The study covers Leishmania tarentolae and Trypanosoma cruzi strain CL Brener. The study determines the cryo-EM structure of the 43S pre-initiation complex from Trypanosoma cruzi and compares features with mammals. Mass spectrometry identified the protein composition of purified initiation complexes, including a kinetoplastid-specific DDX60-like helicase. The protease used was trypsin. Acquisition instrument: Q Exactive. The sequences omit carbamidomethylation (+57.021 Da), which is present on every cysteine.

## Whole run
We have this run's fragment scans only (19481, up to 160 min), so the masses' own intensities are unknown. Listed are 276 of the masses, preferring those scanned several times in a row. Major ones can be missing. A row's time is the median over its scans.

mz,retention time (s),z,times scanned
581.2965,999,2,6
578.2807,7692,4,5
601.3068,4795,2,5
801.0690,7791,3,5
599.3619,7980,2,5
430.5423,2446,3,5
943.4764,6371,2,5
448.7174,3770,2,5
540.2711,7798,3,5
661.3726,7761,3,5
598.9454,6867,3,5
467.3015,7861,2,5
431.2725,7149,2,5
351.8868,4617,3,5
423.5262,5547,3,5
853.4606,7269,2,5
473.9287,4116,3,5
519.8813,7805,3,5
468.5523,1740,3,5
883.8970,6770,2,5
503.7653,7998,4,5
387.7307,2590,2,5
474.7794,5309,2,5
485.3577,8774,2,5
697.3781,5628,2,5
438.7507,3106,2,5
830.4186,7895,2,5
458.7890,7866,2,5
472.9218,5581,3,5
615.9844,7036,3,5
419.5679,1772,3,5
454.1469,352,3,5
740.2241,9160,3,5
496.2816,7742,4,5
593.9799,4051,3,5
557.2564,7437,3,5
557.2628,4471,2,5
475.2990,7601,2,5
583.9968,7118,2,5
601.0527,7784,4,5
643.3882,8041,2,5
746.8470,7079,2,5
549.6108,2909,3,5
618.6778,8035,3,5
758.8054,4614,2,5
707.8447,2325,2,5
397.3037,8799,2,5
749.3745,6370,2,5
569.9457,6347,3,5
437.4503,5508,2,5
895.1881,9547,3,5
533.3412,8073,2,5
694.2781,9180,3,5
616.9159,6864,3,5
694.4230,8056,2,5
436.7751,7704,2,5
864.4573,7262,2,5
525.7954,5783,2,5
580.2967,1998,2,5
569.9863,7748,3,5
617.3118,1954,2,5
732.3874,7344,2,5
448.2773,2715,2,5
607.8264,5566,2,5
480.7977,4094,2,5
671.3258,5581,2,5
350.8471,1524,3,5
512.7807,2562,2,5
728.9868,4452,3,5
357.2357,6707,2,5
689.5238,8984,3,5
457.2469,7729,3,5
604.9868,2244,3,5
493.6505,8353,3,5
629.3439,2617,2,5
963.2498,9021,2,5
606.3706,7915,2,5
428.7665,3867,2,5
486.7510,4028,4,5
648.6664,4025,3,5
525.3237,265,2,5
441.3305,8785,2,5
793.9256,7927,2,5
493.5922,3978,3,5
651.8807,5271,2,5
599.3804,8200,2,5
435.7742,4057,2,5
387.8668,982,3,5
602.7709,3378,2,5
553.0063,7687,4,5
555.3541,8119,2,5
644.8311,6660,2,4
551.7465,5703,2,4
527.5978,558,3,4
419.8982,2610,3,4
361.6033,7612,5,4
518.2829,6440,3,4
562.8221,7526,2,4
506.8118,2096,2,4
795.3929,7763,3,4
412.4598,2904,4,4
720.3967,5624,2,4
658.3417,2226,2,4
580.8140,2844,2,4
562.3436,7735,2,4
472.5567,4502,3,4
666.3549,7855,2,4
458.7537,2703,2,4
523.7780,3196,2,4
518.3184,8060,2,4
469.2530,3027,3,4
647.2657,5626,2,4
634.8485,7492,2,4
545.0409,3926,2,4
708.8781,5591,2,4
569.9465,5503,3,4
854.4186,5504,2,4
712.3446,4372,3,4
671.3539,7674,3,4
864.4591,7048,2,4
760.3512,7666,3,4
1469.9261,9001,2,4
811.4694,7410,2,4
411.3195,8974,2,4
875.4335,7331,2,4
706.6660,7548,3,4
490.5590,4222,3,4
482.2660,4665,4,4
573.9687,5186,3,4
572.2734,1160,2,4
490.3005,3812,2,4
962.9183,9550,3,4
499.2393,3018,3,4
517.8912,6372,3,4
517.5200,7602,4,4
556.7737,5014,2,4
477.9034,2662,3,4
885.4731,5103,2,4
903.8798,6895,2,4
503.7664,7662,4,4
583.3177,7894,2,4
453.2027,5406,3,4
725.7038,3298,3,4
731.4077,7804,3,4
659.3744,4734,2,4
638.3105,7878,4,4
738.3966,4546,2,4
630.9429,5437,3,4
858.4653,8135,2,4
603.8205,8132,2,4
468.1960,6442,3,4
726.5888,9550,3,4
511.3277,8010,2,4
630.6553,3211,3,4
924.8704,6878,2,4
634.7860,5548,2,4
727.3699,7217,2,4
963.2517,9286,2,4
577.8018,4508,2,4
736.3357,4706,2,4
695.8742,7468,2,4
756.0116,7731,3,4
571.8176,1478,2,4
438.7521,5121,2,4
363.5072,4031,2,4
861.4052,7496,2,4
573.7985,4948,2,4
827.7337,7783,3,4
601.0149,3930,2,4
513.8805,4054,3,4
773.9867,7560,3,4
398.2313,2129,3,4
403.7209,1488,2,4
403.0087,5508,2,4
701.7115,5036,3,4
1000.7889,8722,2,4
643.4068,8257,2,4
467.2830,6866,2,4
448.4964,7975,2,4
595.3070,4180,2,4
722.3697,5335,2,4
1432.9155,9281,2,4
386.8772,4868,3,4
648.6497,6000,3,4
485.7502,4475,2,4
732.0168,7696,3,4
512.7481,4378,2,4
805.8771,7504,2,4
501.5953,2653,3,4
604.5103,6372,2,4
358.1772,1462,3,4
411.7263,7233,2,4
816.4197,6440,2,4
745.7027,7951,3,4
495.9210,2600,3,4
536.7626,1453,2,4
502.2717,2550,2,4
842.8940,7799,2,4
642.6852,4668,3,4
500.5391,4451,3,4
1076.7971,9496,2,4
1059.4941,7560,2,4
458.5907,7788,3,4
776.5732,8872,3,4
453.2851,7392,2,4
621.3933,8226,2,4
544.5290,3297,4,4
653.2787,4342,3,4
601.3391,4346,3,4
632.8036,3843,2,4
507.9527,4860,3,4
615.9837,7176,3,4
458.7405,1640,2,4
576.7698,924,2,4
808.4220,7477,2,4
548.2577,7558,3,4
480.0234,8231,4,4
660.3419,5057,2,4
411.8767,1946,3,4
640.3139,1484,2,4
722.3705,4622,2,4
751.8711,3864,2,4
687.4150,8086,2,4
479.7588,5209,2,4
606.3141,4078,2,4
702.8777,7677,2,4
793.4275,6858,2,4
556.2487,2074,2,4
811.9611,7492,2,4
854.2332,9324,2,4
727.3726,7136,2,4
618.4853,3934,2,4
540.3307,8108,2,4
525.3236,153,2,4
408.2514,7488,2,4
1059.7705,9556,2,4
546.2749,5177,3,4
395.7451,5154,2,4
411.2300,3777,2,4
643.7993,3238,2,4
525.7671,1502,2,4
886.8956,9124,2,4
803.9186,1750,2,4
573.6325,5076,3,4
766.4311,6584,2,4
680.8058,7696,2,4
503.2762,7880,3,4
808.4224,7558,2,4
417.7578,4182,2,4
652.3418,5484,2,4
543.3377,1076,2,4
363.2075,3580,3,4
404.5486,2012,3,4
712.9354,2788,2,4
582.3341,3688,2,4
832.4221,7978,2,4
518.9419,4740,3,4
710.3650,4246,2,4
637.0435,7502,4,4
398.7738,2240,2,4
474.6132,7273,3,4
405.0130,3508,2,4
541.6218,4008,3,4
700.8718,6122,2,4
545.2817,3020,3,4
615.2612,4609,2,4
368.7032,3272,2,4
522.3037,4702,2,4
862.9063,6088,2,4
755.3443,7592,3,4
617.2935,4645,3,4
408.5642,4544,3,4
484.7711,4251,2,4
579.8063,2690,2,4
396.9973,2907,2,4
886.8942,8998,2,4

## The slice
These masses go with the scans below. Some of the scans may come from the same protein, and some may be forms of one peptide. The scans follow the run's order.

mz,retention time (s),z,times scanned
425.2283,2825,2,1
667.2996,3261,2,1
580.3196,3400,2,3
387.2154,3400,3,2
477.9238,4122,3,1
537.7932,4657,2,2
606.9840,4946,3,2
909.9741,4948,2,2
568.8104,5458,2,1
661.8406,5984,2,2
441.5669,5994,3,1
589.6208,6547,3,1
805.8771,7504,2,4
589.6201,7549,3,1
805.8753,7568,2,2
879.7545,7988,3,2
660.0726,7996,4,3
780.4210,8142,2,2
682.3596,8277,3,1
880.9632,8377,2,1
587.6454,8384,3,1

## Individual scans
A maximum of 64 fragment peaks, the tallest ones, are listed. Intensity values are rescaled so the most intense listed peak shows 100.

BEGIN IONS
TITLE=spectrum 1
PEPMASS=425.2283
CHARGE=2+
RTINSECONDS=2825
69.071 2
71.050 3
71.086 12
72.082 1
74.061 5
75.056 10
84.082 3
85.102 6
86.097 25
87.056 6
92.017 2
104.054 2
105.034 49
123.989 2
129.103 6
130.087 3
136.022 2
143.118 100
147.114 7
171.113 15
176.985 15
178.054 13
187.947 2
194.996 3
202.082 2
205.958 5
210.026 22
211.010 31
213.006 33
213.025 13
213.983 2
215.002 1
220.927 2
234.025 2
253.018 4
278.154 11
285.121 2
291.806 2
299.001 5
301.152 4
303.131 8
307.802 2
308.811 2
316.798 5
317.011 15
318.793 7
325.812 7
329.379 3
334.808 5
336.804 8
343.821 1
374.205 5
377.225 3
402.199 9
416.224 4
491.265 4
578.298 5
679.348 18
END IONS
Suggested sequence: GITSNVMK
Confidence: 0.99
Protein: Eukaryotic translation initiation factor 3 subunit E (Tc00.1047053509205.30, Q4D7F2, Trypanosoma cruzi)
Interpreted peaks: {"147.114": "y1", "278.154": "y2", "377.225": "y3", "491.265": "y4", "578.298": "y5", "679.348": "y6", "171.113": "b2", "129.103": "y1-H2O", "130.087": "y1-NH3", "143.118": "a2", "416.224": "p-H2O^2", "285.121": "internal-TSN-H2O", "301.152": "internal-SNV", "303.131": "internal-TSN", "402.199": "internal-TSNV", "72.082": "Imm-V", "74.061": "Imm-T", "84.082": "Imm-K-NH3", "86.097": "Imm-L/I", "87.056": "Imm-N", "104.054": "Imm-M"}

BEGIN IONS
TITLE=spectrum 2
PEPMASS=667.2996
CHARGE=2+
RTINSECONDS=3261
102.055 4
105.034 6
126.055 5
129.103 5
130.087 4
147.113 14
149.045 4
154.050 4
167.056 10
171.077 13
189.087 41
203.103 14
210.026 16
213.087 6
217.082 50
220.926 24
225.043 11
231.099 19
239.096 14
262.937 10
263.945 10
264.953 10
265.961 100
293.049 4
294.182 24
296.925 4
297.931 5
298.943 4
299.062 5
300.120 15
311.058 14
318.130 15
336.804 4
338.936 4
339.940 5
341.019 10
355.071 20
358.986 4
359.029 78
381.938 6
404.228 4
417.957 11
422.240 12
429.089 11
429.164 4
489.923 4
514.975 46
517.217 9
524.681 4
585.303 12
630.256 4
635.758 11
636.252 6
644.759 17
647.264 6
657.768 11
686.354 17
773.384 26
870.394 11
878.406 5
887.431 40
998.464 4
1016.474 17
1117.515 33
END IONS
Suggested sequence: SETENSTYQFK
Confidence: 0.99
Protein: Eukaryotic translation initiation factor 3 subunit E (Tc00.1047053509205.30, Q4D7F2, Trypanosoma cruzi)
Interpreted peaks: {"147.113": "y1", "294.182": "y2", "422.240": "y3", "585.303": "y4", "686.354": "y5", "773.384": "y6", "887.431": "y7", "1016.474": "y8", "1117.515": "y9", "217.082": "b2", "318.130": "b3", "129.103": "y1-H2O", "130.087": "y1-NH3", "404.228": "y3-H2O", "870.394": "y7-NH3", "998.464": "y8-H2O", "300.120": "b3-H2O", "429.164": "b4-H2O", "189.087": "a2", "102.055": "Imm-E"}

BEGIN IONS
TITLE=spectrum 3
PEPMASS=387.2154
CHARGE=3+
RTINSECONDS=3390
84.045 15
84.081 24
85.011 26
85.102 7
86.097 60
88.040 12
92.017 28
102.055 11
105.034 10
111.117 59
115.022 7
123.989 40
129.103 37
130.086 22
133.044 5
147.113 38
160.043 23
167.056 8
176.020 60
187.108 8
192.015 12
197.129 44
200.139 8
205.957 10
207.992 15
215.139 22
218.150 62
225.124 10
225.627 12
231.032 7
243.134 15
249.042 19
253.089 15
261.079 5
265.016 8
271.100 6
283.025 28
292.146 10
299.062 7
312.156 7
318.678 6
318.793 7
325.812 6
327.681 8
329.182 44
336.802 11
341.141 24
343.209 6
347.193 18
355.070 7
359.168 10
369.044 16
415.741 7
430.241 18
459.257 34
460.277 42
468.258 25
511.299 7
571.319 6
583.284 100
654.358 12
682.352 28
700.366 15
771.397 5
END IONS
Suggested sequence: ELSRDVLEAK
Confidence: 0.99
Protein: Eukaryotic translation initiation factor 3 subunit E (Tc00.1047053509205.30, Q4D7F2, Trypanosoma cruzi)
Interpreted peaks: {"147.113": "y1", "218.150": "y2", "347.193": "y3", "460.277": "y4", "415.741": "y7^2", "459.257": "y8^2", "243.134": "b2", "700.366": "b6", "129.103": "y1-H2O", "130.086": "y1-NH3", "200.139": "y2-H2O", "329.182": "y3-H2O", "225.124": "b2-H2O", "312.156": "b3-H2O", "468.258": "b4-H2O", "583.284": "b5-H2O", "292.146": "b5-H2O^2", "682.352": "b6-H2O", "102.055": "a1", "215.139": "a2", "359.168": "internal-SRD", "84.045": "Imm-E-H2O", "84.081": "Imm-K-NH3", "86.097": "Imm-L/I", "88.040": "Imm-D"}

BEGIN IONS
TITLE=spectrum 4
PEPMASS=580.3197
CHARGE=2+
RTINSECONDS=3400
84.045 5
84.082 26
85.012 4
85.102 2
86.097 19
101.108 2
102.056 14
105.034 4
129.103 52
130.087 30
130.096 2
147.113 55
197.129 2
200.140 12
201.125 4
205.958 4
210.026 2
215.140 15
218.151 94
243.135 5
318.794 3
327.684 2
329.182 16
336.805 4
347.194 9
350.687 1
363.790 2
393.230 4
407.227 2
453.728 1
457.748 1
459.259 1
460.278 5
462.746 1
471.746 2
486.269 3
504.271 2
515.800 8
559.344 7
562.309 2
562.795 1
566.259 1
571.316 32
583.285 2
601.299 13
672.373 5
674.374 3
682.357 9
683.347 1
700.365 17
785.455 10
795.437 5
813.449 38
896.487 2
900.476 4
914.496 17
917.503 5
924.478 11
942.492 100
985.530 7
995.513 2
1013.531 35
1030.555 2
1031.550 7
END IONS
Same neutral mass as scan 3, at another charge and at about the same time. The peaks in common include scan 3's b2, b6, y1, y2, y3, y4 and y8^2.
Suggested sequence: ELSRDVLEAK
Confidence: 0.99
Protein: Eukaryotic translation initiation factor 3 subunit E (Tc00.1047053509205.30, Q4D7F2, Trypanosoma cruzi)
Interpreted peaks: {"147.113": "y1", "218.151": "y2", "347.194": "y3", "460.278": "y4", "559.344": "y5", "674.374": "y6", "917.503": "y8", "459.259": "y8^2", "515.800": "y9^2", "243.135": "b2", "486.269": "b4", "601.299": "b5", "700.365": "b6", "350.687": "b6^2", "813.449": "b7", "407.227": "b7^2", "942.492": "b8", "471.746": "b8^2", "1013.531": "b9", "129.103": "y1-H2O", "130.087": "y1-NH3", "200.140": "y2-H2O", "201.125": "y2-NH3", "329.182": "y3-H2O", "900.476": "y8-NH3", "583.285": "b5-H2O", "682.357": "b6-H2O", "795.437": "b7-H2O", "924.478": "b8-H2O", "462.746": "b8-H2O^2", "995.513": "b9-H2O", "102.056": "a1", "215.140": "a2", "672.373": "a6", "785.455": "a7", "914.496": "a8", "985.530": "a9", "571.316": "p-H2O^2", "84.045": "Imm-E-H2O", "84.082": "Imm-K-NH3", "86.097": "Imm-L/I", "101.108": "Imm-K"}

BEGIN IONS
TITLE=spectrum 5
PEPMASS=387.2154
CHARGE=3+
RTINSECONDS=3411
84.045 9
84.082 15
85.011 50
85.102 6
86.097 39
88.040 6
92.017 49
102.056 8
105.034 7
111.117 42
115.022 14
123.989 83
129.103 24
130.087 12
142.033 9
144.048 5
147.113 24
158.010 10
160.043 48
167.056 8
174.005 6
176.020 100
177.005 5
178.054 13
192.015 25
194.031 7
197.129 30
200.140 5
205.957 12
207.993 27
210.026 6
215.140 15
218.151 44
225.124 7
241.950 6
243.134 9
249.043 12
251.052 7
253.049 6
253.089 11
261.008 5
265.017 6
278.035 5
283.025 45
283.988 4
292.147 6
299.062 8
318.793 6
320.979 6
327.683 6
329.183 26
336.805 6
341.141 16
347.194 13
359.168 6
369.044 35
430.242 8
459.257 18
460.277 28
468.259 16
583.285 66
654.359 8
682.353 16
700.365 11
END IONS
The same precursor as scan 3 and at about the same time. Shared peaks include that scan's b2, b6, y1, y2, y3, y4 and y8^2.
Suggested sequence: ELSRDVLEAK
Confidence: 0.99
Protein: Eukaryotic translation initiation factor 3 subunit E (Tc00.1047053509205.30, Q4D7F2, Trypanosoma cruzi)
Interpreted peaks: {"147.113": "y1", "218.151": "y2", "347.194": "y3", "460.277": "y4", "459.257": "y8^2", "243.134": "b2", "700.365": "b6", "129.103": "y1-H2O", "130.087": "y1-NH3", "200.140": "y2-H2O", "329.183": "y3-H2O", "225.124": "b2-H2O", "468.259": "b4-H2O", "583.285": "b5-H2O", "292.147": "b5-H2O^2", "682.353": "b6-H2O", "102.056": "a1", "215.140": "a2", "359.168": "internal-SRD", "84.045": "Imm-E-H2O", "84.082": "Imm-K-NH3", "86.097": "Imm-L/I", "88.040": "Imm-D"}

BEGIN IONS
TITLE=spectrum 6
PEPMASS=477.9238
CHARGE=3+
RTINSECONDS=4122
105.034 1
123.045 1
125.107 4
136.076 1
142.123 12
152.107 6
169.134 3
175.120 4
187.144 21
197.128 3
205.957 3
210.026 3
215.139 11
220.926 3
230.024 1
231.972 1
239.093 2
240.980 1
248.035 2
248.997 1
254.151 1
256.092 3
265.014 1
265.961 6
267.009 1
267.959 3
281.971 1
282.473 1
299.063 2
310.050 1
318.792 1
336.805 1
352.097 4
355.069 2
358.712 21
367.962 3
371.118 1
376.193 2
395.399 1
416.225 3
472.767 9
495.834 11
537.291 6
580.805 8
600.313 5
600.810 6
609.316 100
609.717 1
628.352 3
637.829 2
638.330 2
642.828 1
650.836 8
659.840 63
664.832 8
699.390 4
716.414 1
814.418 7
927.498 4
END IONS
Suggested sequence: LTGSEIDALRSNR
Confidence: 0.99
Protein: Eukaryotic translation initiation factor 3 subunit E (Tc00.1047053509205.30, Q4D7F2, Trypanosoma cruzi)
Interpreted peaks: {"175.120": "y1", "376.193": "y3", "716.414": "y6", "358.712": "y6^2", "416.225": "y7^2", "472.767": "y8^2", "537.291": "y9^2", "580.805": "y10^2", "609.316": "y11^2", "659.840": "y12^2", "215.139": "b2", "628.352": "y5-NH3", "699.390": "y6-NH3", "814.418": "y7-NH3", "927.498": "y8-NH3", "600.313": "y11-H2O^2", "650.836": "y12-H2O^2", "197.128": "b2-H2O", "254.151": "b3-H2O", "187.144": "a2", "600.810": "y11-H2O^2 13C"}

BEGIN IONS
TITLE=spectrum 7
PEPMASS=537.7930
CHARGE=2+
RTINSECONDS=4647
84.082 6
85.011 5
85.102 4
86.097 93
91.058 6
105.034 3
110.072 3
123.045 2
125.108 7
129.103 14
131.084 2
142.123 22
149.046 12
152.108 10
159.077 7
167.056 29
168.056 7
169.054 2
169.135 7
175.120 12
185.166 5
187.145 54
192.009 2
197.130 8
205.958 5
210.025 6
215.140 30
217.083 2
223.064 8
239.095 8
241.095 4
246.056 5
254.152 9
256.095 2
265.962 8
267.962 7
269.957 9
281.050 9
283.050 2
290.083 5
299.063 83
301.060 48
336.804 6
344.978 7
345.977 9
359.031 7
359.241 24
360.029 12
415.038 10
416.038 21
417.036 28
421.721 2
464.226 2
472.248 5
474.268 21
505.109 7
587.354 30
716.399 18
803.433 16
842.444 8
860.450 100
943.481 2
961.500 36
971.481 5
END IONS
Relative to scan 6, this peptide measures about 357.18 Da lighter. Shared peaks include that scan's b2 and y1. Shifted by that mass: scan 6's y6 to 359.241 (y3 here).
Suggested sequence: LTGSEIDALR
Confidence: 0.99
Protein: Eukaryotic translation initiation factor 3 subunit E (Tc00.1047053509205.30, Q4D7F2, Trypanosoma cruzi)
Interpreted peaks: {"175.120": "y1", "359.241": "y3", "474.268": "y4", "587.354": "y5", "716.399": "y6", "803.433": "y7", "860.450": "y8", "961.500": "y9", "215.140": "b2", "842.444": "y8-H2O", "421.721": "y8-H2O^2", "943.481": "y9-H2O", "472.248": "y9-H2O^2", "197.130": "b2-H2O", "254.152": "b3-H2O", "187.145": "a2", "159.077": "internal-TG", "217.083": "internal-SE", "86.097": "Imm-L/I"}

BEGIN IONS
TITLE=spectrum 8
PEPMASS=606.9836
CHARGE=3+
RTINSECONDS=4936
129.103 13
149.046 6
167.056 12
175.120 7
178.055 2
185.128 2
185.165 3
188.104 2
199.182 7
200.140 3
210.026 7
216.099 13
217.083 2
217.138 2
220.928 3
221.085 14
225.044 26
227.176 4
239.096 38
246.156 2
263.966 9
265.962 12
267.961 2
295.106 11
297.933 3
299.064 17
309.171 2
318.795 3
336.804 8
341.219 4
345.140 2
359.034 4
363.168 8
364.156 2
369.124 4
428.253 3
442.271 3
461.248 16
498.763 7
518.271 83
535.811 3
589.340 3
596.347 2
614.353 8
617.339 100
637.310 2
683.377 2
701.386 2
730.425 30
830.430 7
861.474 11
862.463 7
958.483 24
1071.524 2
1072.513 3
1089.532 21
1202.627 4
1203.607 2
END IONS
Suggested sequence: AKIDSVSEQMIVGSQAR
Confidence: 0.99
Protein: Eukaryotic translation initiation factor 3 subunit E (Tc00.1047053509205.30, Q4D7F2, Trypanosoma cruzi)
Interpreted peaks: {"175.120": "y1", "246.156": "y2", "461.248": "y4", "518.271": "y5", "617.339": "y6", "309.171": "y6^2", "730.425": "y7", "861.474": "y8", "200.140": "b2", "428.253": "b4", "614.353": "b6", "701.386": "b7", "830.430": "b8", "958.483": "b9", "1089.532": "b10", "1202.627": "b11", "596.347": "b6-H2O", "683.377": "b7-H2O", "1071.524": "b10-H2O", "1072.513": "b10-NH3", "188.104": "internal-SQ-CO", "216.099": "internal-SQ", "217.083": "internal-SE", "345.140": "internal-SEQ"}

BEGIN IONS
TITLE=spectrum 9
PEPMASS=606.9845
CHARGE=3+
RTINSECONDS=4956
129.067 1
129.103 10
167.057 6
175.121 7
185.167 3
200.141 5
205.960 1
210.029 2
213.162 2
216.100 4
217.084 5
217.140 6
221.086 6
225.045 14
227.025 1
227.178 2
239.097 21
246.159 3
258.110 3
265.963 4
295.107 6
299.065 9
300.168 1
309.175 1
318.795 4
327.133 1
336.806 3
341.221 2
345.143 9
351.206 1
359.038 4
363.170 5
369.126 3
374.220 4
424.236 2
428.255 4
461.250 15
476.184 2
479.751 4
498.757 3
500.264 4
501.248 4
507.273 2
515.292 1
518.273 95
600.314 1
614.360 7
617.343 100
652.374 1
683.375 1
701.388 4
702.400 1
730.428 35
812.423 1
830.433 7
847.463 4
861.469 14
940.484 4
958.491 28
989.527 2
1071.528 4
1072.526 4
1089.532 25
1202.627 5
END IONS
The same precursor as scan 8 and at about the same time. Shared peaks include that scan's y1, y2, y4, y5, y6, y6^2, y7 and y8.
Suggested sequence: AKIDSVSEQMIVGSQAR
Confidence: 0.98
Protein: Eukaryotic translation initiation factor 3 subunit E (Tc00.1047053509205.30, Q4D7F2, Trypanosoma cruzi)
Interpreted peaks: {"175.121": "y1", "246.159": "y2", "374.220": "y3", "461.250": "y4", "518.273": "y5", "617.343": "y6", "309.175": "y6^2", "730.428": "y7", "861.469": "y8", "989.527": "y9", "200.141": "b2", "428.255": "b4", "515.292": "b5", "614.360": "b6", "701.388": "b7", "830.433": "b8", "958.491": "b9", "479.751": "b9^2", "1089.532": "b10", "1202.627": "b11", "500.264": "y5-H2O", "501.248": "y5-NH3", "600.314": "y6-NH3", "300.168": "y6-H2O^2", "683.375": "b7-H2O", "812.423": "b8-H2O", "940.484": "b9-H2O", "1071.528": "b10-H2O", "185.167": "internal-IV-CO", "213.162": "internal-IV", "216.100": "internal-SQ", "217.084": "internal-SE", "258.110": "internal-EQ", "327.133": "internal-SEQ-H2O", "345.143": "internal-SEQ", "476.184": "internal-SEQM", "1072.526": "b10-H2O 13C"}

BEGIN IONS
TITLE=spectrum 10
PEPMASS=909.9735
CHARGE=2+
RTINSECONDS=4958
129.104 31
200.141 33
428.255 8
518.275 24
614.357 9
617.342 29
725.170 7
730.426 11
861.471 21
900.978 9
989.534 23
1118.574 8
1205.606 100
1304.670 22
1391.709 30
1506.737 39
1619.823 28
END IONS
Same neutral mass as scan 9, at another charge and at about the same time. The peaks in common include scan 9's b2, b4, b6, y5, y6, y7, y8 and y9.
Suggested sequence: AKIDSVSEQMIVGSQAR
Confidence: 0.99
Protein: Eukaryotic translation initiation factor 3 subunit E (Tc00.1047053509205.30, Q4D7F2, Trypanosoma cruzi)
Interpreted peaks: {"518.275": "y5", "617.342": "y6", "730.426": "y7", "861.471": "y8", "989.534": "y9", "1118.574": "y10", "1205.606": "y11", "1304.670": "y12", "1391.709": "y13", "1506.737": "y14", "1619.823": "y15", "200.141": "b2", "428.255": "b4", "614.357": "b6", "900.978": "p-H2O^2"}

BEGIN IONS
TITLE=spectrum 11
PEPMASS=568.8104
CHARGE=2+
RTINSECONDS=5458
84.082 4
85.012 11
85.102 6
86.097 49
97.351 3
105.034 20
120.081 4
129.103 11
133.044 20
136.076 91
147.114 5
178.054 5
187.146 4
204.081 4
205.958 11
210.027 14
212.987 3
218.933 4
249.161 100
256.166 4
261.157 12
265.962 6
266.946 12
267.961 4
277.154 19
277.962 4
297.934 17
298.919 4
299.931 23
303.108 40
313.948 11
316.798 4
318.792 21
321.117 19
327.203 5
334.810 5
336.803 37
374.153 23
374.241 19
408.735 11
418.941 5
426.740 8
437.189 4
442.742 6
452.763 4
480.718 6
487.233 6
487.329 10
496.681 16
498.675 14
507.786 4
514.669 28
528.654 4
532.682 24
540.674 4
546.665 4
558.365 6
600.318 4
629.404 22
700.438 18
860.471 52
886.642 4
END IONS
Suggested sequence: YICAAAILNK
Confidence: 0.99
Protein: Eukaryotic translation initiation factor 3 subunit E (Tc00.1047053509205.30, Q4D7F2, Trypanosoma cruzi)
Interpreted peaks: {"147.114": "y1", "261.157": "y2", "374.241": "y3", "487.329": "y4", "558.365": "y5", "629.404": "y6", "700.438": "y7", "860.471": "y8", "277.154": "b2", "437.189": "b3", "129.103": "y1-H2O", "249.161": "a2", "256.166": "internal-AAI", "327.203": "internal-AAAI", "374.153": "internal-CAAA", "84.082": "Imm-K-NH3", "86.097": "Imm-L/I", "133.044": "Imm-C(cam)", "136.076": "Imm-Y"}

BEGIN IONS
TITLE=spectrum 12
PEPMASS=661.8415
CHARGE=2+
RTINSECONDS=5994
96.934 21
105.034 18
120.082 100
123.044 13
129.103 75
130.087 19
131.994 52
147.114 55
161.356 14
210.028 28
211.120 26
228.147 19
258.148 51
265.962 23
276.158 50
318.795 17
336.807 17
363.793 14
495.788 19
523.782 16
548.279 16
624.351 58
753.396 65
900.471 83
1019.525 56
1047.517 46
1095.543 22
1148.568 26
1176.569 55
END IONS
Suggested sequence: ARPALDEFFEK
Confidence: 0.99
Protein: Eukaryotic translation initiation factor 3 subunit E (Tc00.1047053509205.30, Q4D7F2, Trypanosoma cruzi)
Interpreted peaks: {"147.114": "y1", "276.158": "y2", "1095.543": "y9", "548.279": "y9^2", "228.147": "b2", "624.351": "b6", "753.396": "b7", "900.471": "b8", "1176.569": "b10", "129.103": "y1-H2O", "130.087": "y1-NH3", "258.148": "y2-H2O", "211.120": "b2-NH3", "120.082": "Imm-F"}

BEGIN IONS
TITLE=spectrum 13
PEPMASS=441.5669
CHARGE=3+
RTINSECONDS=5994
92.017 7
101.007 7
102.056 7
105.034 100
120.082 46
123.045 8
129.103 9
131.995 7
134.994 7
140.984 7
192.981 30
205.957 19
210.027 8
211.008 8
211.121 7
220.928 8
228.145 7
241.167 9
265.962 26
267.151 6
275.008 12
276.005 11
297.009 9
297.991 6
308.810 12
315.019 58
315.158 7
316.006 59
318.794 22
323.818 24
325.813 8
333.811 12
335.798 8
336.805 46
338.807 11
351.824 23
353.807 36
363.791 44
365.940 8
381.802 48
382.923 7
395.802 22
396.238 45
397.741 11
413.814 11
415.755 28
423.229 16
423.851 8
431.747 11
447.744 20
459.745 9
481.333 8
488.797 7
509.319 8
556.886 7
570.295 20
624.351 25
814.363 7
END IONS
Suggested sequence: ARPALDEFFEK
Confidence: 0.90
Protein: Eukaryotic translation initiation factor 3 subunit E (Tc00.1047053509205.30, Q4D7F2, Trypanosoma cruzi)
Interpreted peaks: {"423.229": "y3", "570.295": "y4", "814.363": "y6", "228.145": "b2", "396.238": "b4", "509.319": "b5", "624.351": "b6", "129.103": "y1-H2O", "211.121": "b2-NH3", "102.056": "Imm-E", "120.082": "Imm-F"}

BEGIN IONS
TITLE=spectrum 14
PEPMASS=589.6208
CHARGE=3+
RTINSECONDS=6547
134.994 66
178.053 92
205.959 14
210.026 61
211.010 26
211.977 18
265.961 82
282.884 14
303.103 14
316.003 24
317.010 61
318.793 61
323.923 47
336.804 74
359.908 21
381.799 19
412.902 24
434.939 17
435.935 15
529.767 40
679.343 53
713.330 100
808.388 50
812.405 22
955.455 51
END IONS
Suggested sequence: RQQNADVFEEDIFR
Confidence: 0.90
Protein: Eukaryotic translation initiation factor 3 subunit E (Tc00.1047053509205.30, Q4D7F2, Trypanosoma cruzi)
Interpreted peaks: {"679.343": "y5", "808.388": "y6", "955.455": "y7", "713.330": "b6", "812.405": "b7"}

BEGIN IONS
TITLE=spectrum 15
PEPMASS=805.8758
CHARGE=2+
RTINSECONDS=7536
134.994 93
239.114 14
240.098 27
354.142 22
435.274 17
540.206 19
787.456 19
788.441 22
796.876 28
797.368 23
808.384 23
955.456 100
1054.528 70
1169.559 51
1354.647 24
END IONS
Suggested sequence: QQNADVFEEDIFR
Confidence: 0.99
Protein: Eukaryotic translation initiation factor 3 subunit E (Tc00.1047053509205.30, Q4D7F2, Trypanosoma cruzi)
Interpreted peaks: {"435.274": "y3", "808.384": "y6", "955.456": "y7", "1054.528": "y8", "1169.559": "y9", "1354.647": "y11", "239.114": "b2-H2O", "240.098": "b2-NH3", "354.142": "b3-NH3", "540.206": "b5-NH3", "796.876": "p-H2O^2", "797.368": "p-NH3^2"}

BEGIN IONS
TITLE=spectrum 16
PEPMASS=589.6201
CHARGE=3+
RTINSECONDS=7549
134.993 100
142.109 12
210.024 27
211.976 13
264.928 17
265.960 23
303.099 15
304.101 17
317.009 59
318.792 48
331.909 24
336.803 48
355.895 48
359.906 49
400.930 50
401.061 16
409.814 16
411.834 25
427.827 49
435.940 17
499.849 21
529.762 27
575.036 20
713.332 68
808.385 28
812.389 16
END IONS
The same precursor as scan 14, but 17 min later. The peaks in common include scan 14's b6, b7 and y6.
Suggested sequence: RQQNADVFEEDIFR
Confidence: 0.60
Protein: Eukaryotic translation initiation factor 3 subunit E (Tc00.1047053509205.30, Q4D7F2, Trypanosoma cruzi), if the peptide is right
Interpreted peaks: {"808.385": "y6", "713.332": "b6", "812.389": "b7"}

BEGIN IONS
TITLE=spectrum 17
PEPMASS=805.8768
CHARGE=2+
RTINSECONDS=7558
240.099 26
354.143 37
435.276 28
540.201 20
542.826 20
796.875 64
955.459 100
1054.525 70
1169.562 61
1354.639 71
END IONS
Same precursor as scan 15 and at about the same time. Shared peaks include that scan's y3, y7, y8, y9 and y11.
Suggested sequence: QQNADVFEEDIFR
Confidence: 0.90
Protein: Eukaryotic translation initiation factor 3 subunit E (Tc00.1047053509205.30, Q4D7F2, Trypanosoma cruzi)
Interpreted peaks: {"435.276": "y3", "955.459": "y7", "1054.525": "y8", "1169.562": "y9", "1354.639": "y11", "240.099": "b2-NH3", "354.143": "b3-NH3", "540.201": "b5-NH3", "796.875": "p-H2O^2"}

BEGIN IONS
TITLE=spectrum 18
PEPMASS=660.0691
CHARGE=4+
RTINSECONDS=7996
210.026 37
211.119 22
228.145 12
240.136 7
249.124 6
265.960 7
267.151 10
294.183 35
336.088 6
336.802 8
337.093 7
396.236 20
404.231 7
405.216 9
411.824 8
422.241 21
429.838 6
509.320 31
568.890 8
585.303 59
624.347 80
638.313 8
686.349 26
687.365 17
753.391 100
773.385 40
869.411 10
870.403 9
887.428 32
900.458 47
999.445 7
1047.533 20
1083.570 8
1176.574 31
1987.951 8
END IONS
Relative to scan 2, this peptide measures about 1303.66 Da heavier. Recurring here: that scan's y2, y3, y4, y5, y6 and y7.
Suggested sequence: ARPALDEFFEKSETENSTYQFK
Confidence: 0.99
Protein: Eukaryotic translation initiation factor 3 subunit E (Tc00.1047053509205.30, Q4D7F2, Trypanosoma cruzi)
Interpreted peaks: {"294.183": "y2", "422.241": "y3", "585.303": "y4", "686.349": "y5", "773.385": "y6", "887.428": "y7", "869.411": "y14^2", "228.145": "b2", "396.236": "b4", "509.320": "b5", "624.347": "b6", "753.391": "b7", "900.458": "b8", "1047.533": "b9", "1176.574": "b10", "404.231": "y3-H2O", "405.216": "y3-NH3", "870.403": "y7-NH3", "999.445": "y8-NH3", "211.119": "b2-NH3"}

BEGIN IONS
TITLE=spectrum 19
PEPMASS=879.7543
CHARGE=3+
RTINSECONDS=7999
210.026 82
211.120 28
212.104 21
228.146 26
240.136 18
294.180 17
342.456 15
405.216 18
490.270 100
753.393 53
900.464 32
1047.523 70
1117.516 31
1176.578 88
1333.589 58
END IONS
Same neutral mass as scan 18, at another charge and at about the same time. Shared peaks include scan 18's b2, b7, b8, b9, b10 and y2.
Suggested sequence: ARPALDEFFEKSETENSTYQFK
Confidence: 0.90
Protein: Eukaryotic translation initiation factor 3 subunit E (Tc00.1047053509205.30, Q4D7F2, Trypanosoma cruzi)
Interpreted peaks: {"294.180": "y2", "1117.516": "y9", "1333.589": "y11", "228.146": "b2", "753.393": "b7", "900.464": "b8", "1047.523": "b9", "1176.578": "b10", "405.216": "y3-NH3", "211.120": "b2-NH3"}

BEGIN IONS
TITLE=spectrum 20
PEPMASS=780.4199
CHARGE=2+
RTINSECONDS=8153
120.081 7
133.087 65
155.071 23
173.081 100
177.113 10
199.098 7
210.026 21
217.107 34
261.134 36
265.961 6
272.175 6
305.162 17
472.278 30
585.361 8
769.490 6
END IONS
Suggested sequence: QSFEDALALLPEVK
Confidence: 0.60
Protein: Eukaryotic translation initiation factor 3 subunit E (Tc00.1047053509205.30, Q4D7F2, Trypanosoma cruzi), if the peptide is right
Interpreted peaks: {"472.278": "y4", "585.361": "y5", "769.490": "y7", "120.081": "Imm-F"}

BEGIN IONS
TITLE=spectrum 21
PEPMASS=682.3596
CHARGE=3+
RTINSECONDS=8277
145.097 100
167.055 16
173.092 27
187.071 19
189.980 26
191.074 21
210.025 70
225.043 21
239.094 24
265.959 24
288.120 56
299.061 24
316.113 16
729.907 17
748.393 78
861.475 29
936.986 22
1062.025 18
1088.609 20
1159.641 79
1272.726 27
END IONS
Suggested sequence: TADAEVWLANLISETKQR
Confidence: 0.90
Protein: Eukaryotic translation initiation factor 3 subunit E (Tc00.1047053509205.30, Q4D7F2, Trypanosoma cruzi)
Interpreted peaks: {"748.393": "y6", "861.475": "y7", "1088.609": "y9", "1159.641": "y10", "1272.726": "y11", "729.907": "y12^2", "936.986": "y16^2", "173.092": "b2", "288.120": "b3", "145.097": "a2", "187.071": "internal-AD", "316.113": "internal-DAE"}

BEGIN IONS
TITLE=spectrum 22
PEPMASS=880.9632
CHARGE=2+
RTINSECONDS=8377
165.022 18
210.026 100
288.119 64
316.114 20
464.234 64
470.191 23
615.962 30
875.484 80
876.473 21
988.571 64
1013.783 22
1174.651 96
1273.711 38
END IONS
Compared with scan 21, the neutral mass is about 284.15 Da lighter. The peaks in common include that scan's b3. Moved by the same mass: that scan's y10 to 875.484 (y8 here), y11 to 988.571 (y9 here).
Suggested sequence: TADAEVWLANLISETK
Confidence: 0.90
Protein: Eukaryotic translation initiation factor 3 subunit E (Tc00.1047053509205.30, Q4D7F2, Trypanosoma cruzi)
Interpreted peaks: {"464.234": "y4", "875.484": "y8", "988.571": "y9", "1174.651": "y10", "1273.711": "y11", "288.119": "b3", "470.191": "b5-H2O", "316.114": "internal-DAE"}

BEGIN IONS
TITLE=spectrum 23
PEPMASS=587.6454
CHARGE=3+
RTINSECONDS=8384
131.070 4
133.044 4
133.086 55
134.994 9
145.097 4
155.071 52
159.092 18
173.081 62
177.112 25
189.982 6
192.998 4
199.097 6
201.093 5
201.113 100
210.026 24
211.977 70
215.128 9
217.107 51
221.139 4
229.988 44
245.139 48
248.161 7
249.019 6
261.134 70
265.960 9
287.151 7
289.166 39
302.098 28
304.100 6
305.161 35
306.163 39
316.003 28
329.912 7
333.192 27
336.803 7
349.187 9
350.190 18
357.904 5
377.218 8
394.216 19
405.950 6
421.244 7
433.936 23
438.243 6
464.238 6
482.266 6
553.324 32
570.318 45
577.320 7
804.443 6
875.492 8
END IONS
Suggested sequence: no reliable match

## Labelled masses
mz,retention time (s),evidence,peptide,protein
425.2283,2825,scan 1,GITSNVMK,Eukaryotic translation initiation factor 3 subunit E (Q4D7F2)
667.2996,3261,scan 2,SETENSTYQFK,Eukaryotic translation initiation factor 3 subunit E (Q4D7F2)
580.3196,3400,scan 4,ELSRDVLEAK,Eukaryotic translation initiation factor 3 subunit E (Q4D7F2)
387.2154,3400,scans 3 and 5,ELSRDVLEAK,Eukaryotic translation initiation factor 3 subunit E (Q4D7F2)
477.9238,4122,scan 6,LTGSEIDALRSNR,Eukaryotic translation initiation factor 3 subunit E (Q4D7F2)
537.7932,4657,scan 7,LTGSEIDALR,Eukaryotic translation initiation factor 3 subunit E (Q4D7F2)
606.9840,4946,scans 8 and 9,AKIDSVSEQMIVGSQAR,Eukaryotic translation initiation factor 3 subunit E (Q4D7F2)
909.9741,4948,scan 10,AKIDSVSEQMIVGSQAR,Eukaryotic translation initiation factor 3 subunit E (Q4D7F2)
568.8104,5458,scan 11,YICAAAILNK,Eukaryotic translation initiation factor 3 subunit E (Q4D7F2)
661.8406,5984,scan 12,ARPALDEFFEK,Eukaryotic translation initiation factor 3 subunit E (Q4D7F2)
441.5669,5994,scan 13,ARPALDEFFEK,Eukaryotic translation initiation factor 3 subunit E (Q4D7F2)
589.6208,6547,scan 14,RQQNADVFEEDIFR,Eukaryotic translation initiation factor 3 subunit E (Q4D7F2)
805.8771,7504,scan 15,QQNADVFEEDIFR,Eukaryotic translation initiation factor 3 subunit E (Q4D7F2)
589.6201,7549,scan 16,RQQNADVFEEDIFR (uncertain),"Eukaryotic translation initiation factor 3 subunit E (Q4D7F2), if the peptide is right"
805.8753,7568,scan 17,QQNADVFEEDIFR,Eukaryotic translation initiation factor 3 subunit E (Q4D7F2)
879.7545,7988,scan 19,ARPALDEFFEKSETENSTYQFK,Eukaryotic translation initiation factor 3 subunit E (Q4D7F2)
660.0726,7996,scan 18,ARPALDEFFEKSETENSTYQFK,Eukaryotic translation initiation factor 3 subunit E (Q4D7F2)
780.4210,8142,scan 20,QSFEDALALLPEVK (uncertain),"Eukaryotic translation initiation factor 3 subunit E (Q4D7F2), if the peptide is right"
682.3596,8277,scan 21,TADAEVWLANLISETKQR,Eukaryotic translation initiation factor 3 subunit E (Q4D7F2)
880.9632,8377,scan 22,TADAEVWLANLISETK,Eukaryotic translation initiation factor 3 subunit E (Q4D7F2)
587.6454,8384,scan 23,unknown,-

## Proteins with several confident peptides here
- Scans 1, 2, 3, 4, 5, 6, 7, 8, 9, 10, 11, 12, 13, 14, 15, 17, 18, 19, 21 and 22: 13 peptides of Eukaryotic translation initiation factor 3 subunit E (Tc00.1047053509205.30, Q4D7F2, Trypanosoma cruzi). These scans cover residues 65-117, 181-194, 253-262 and 357-391 of its 407 residues. Scans 16 and 20 may belong here too.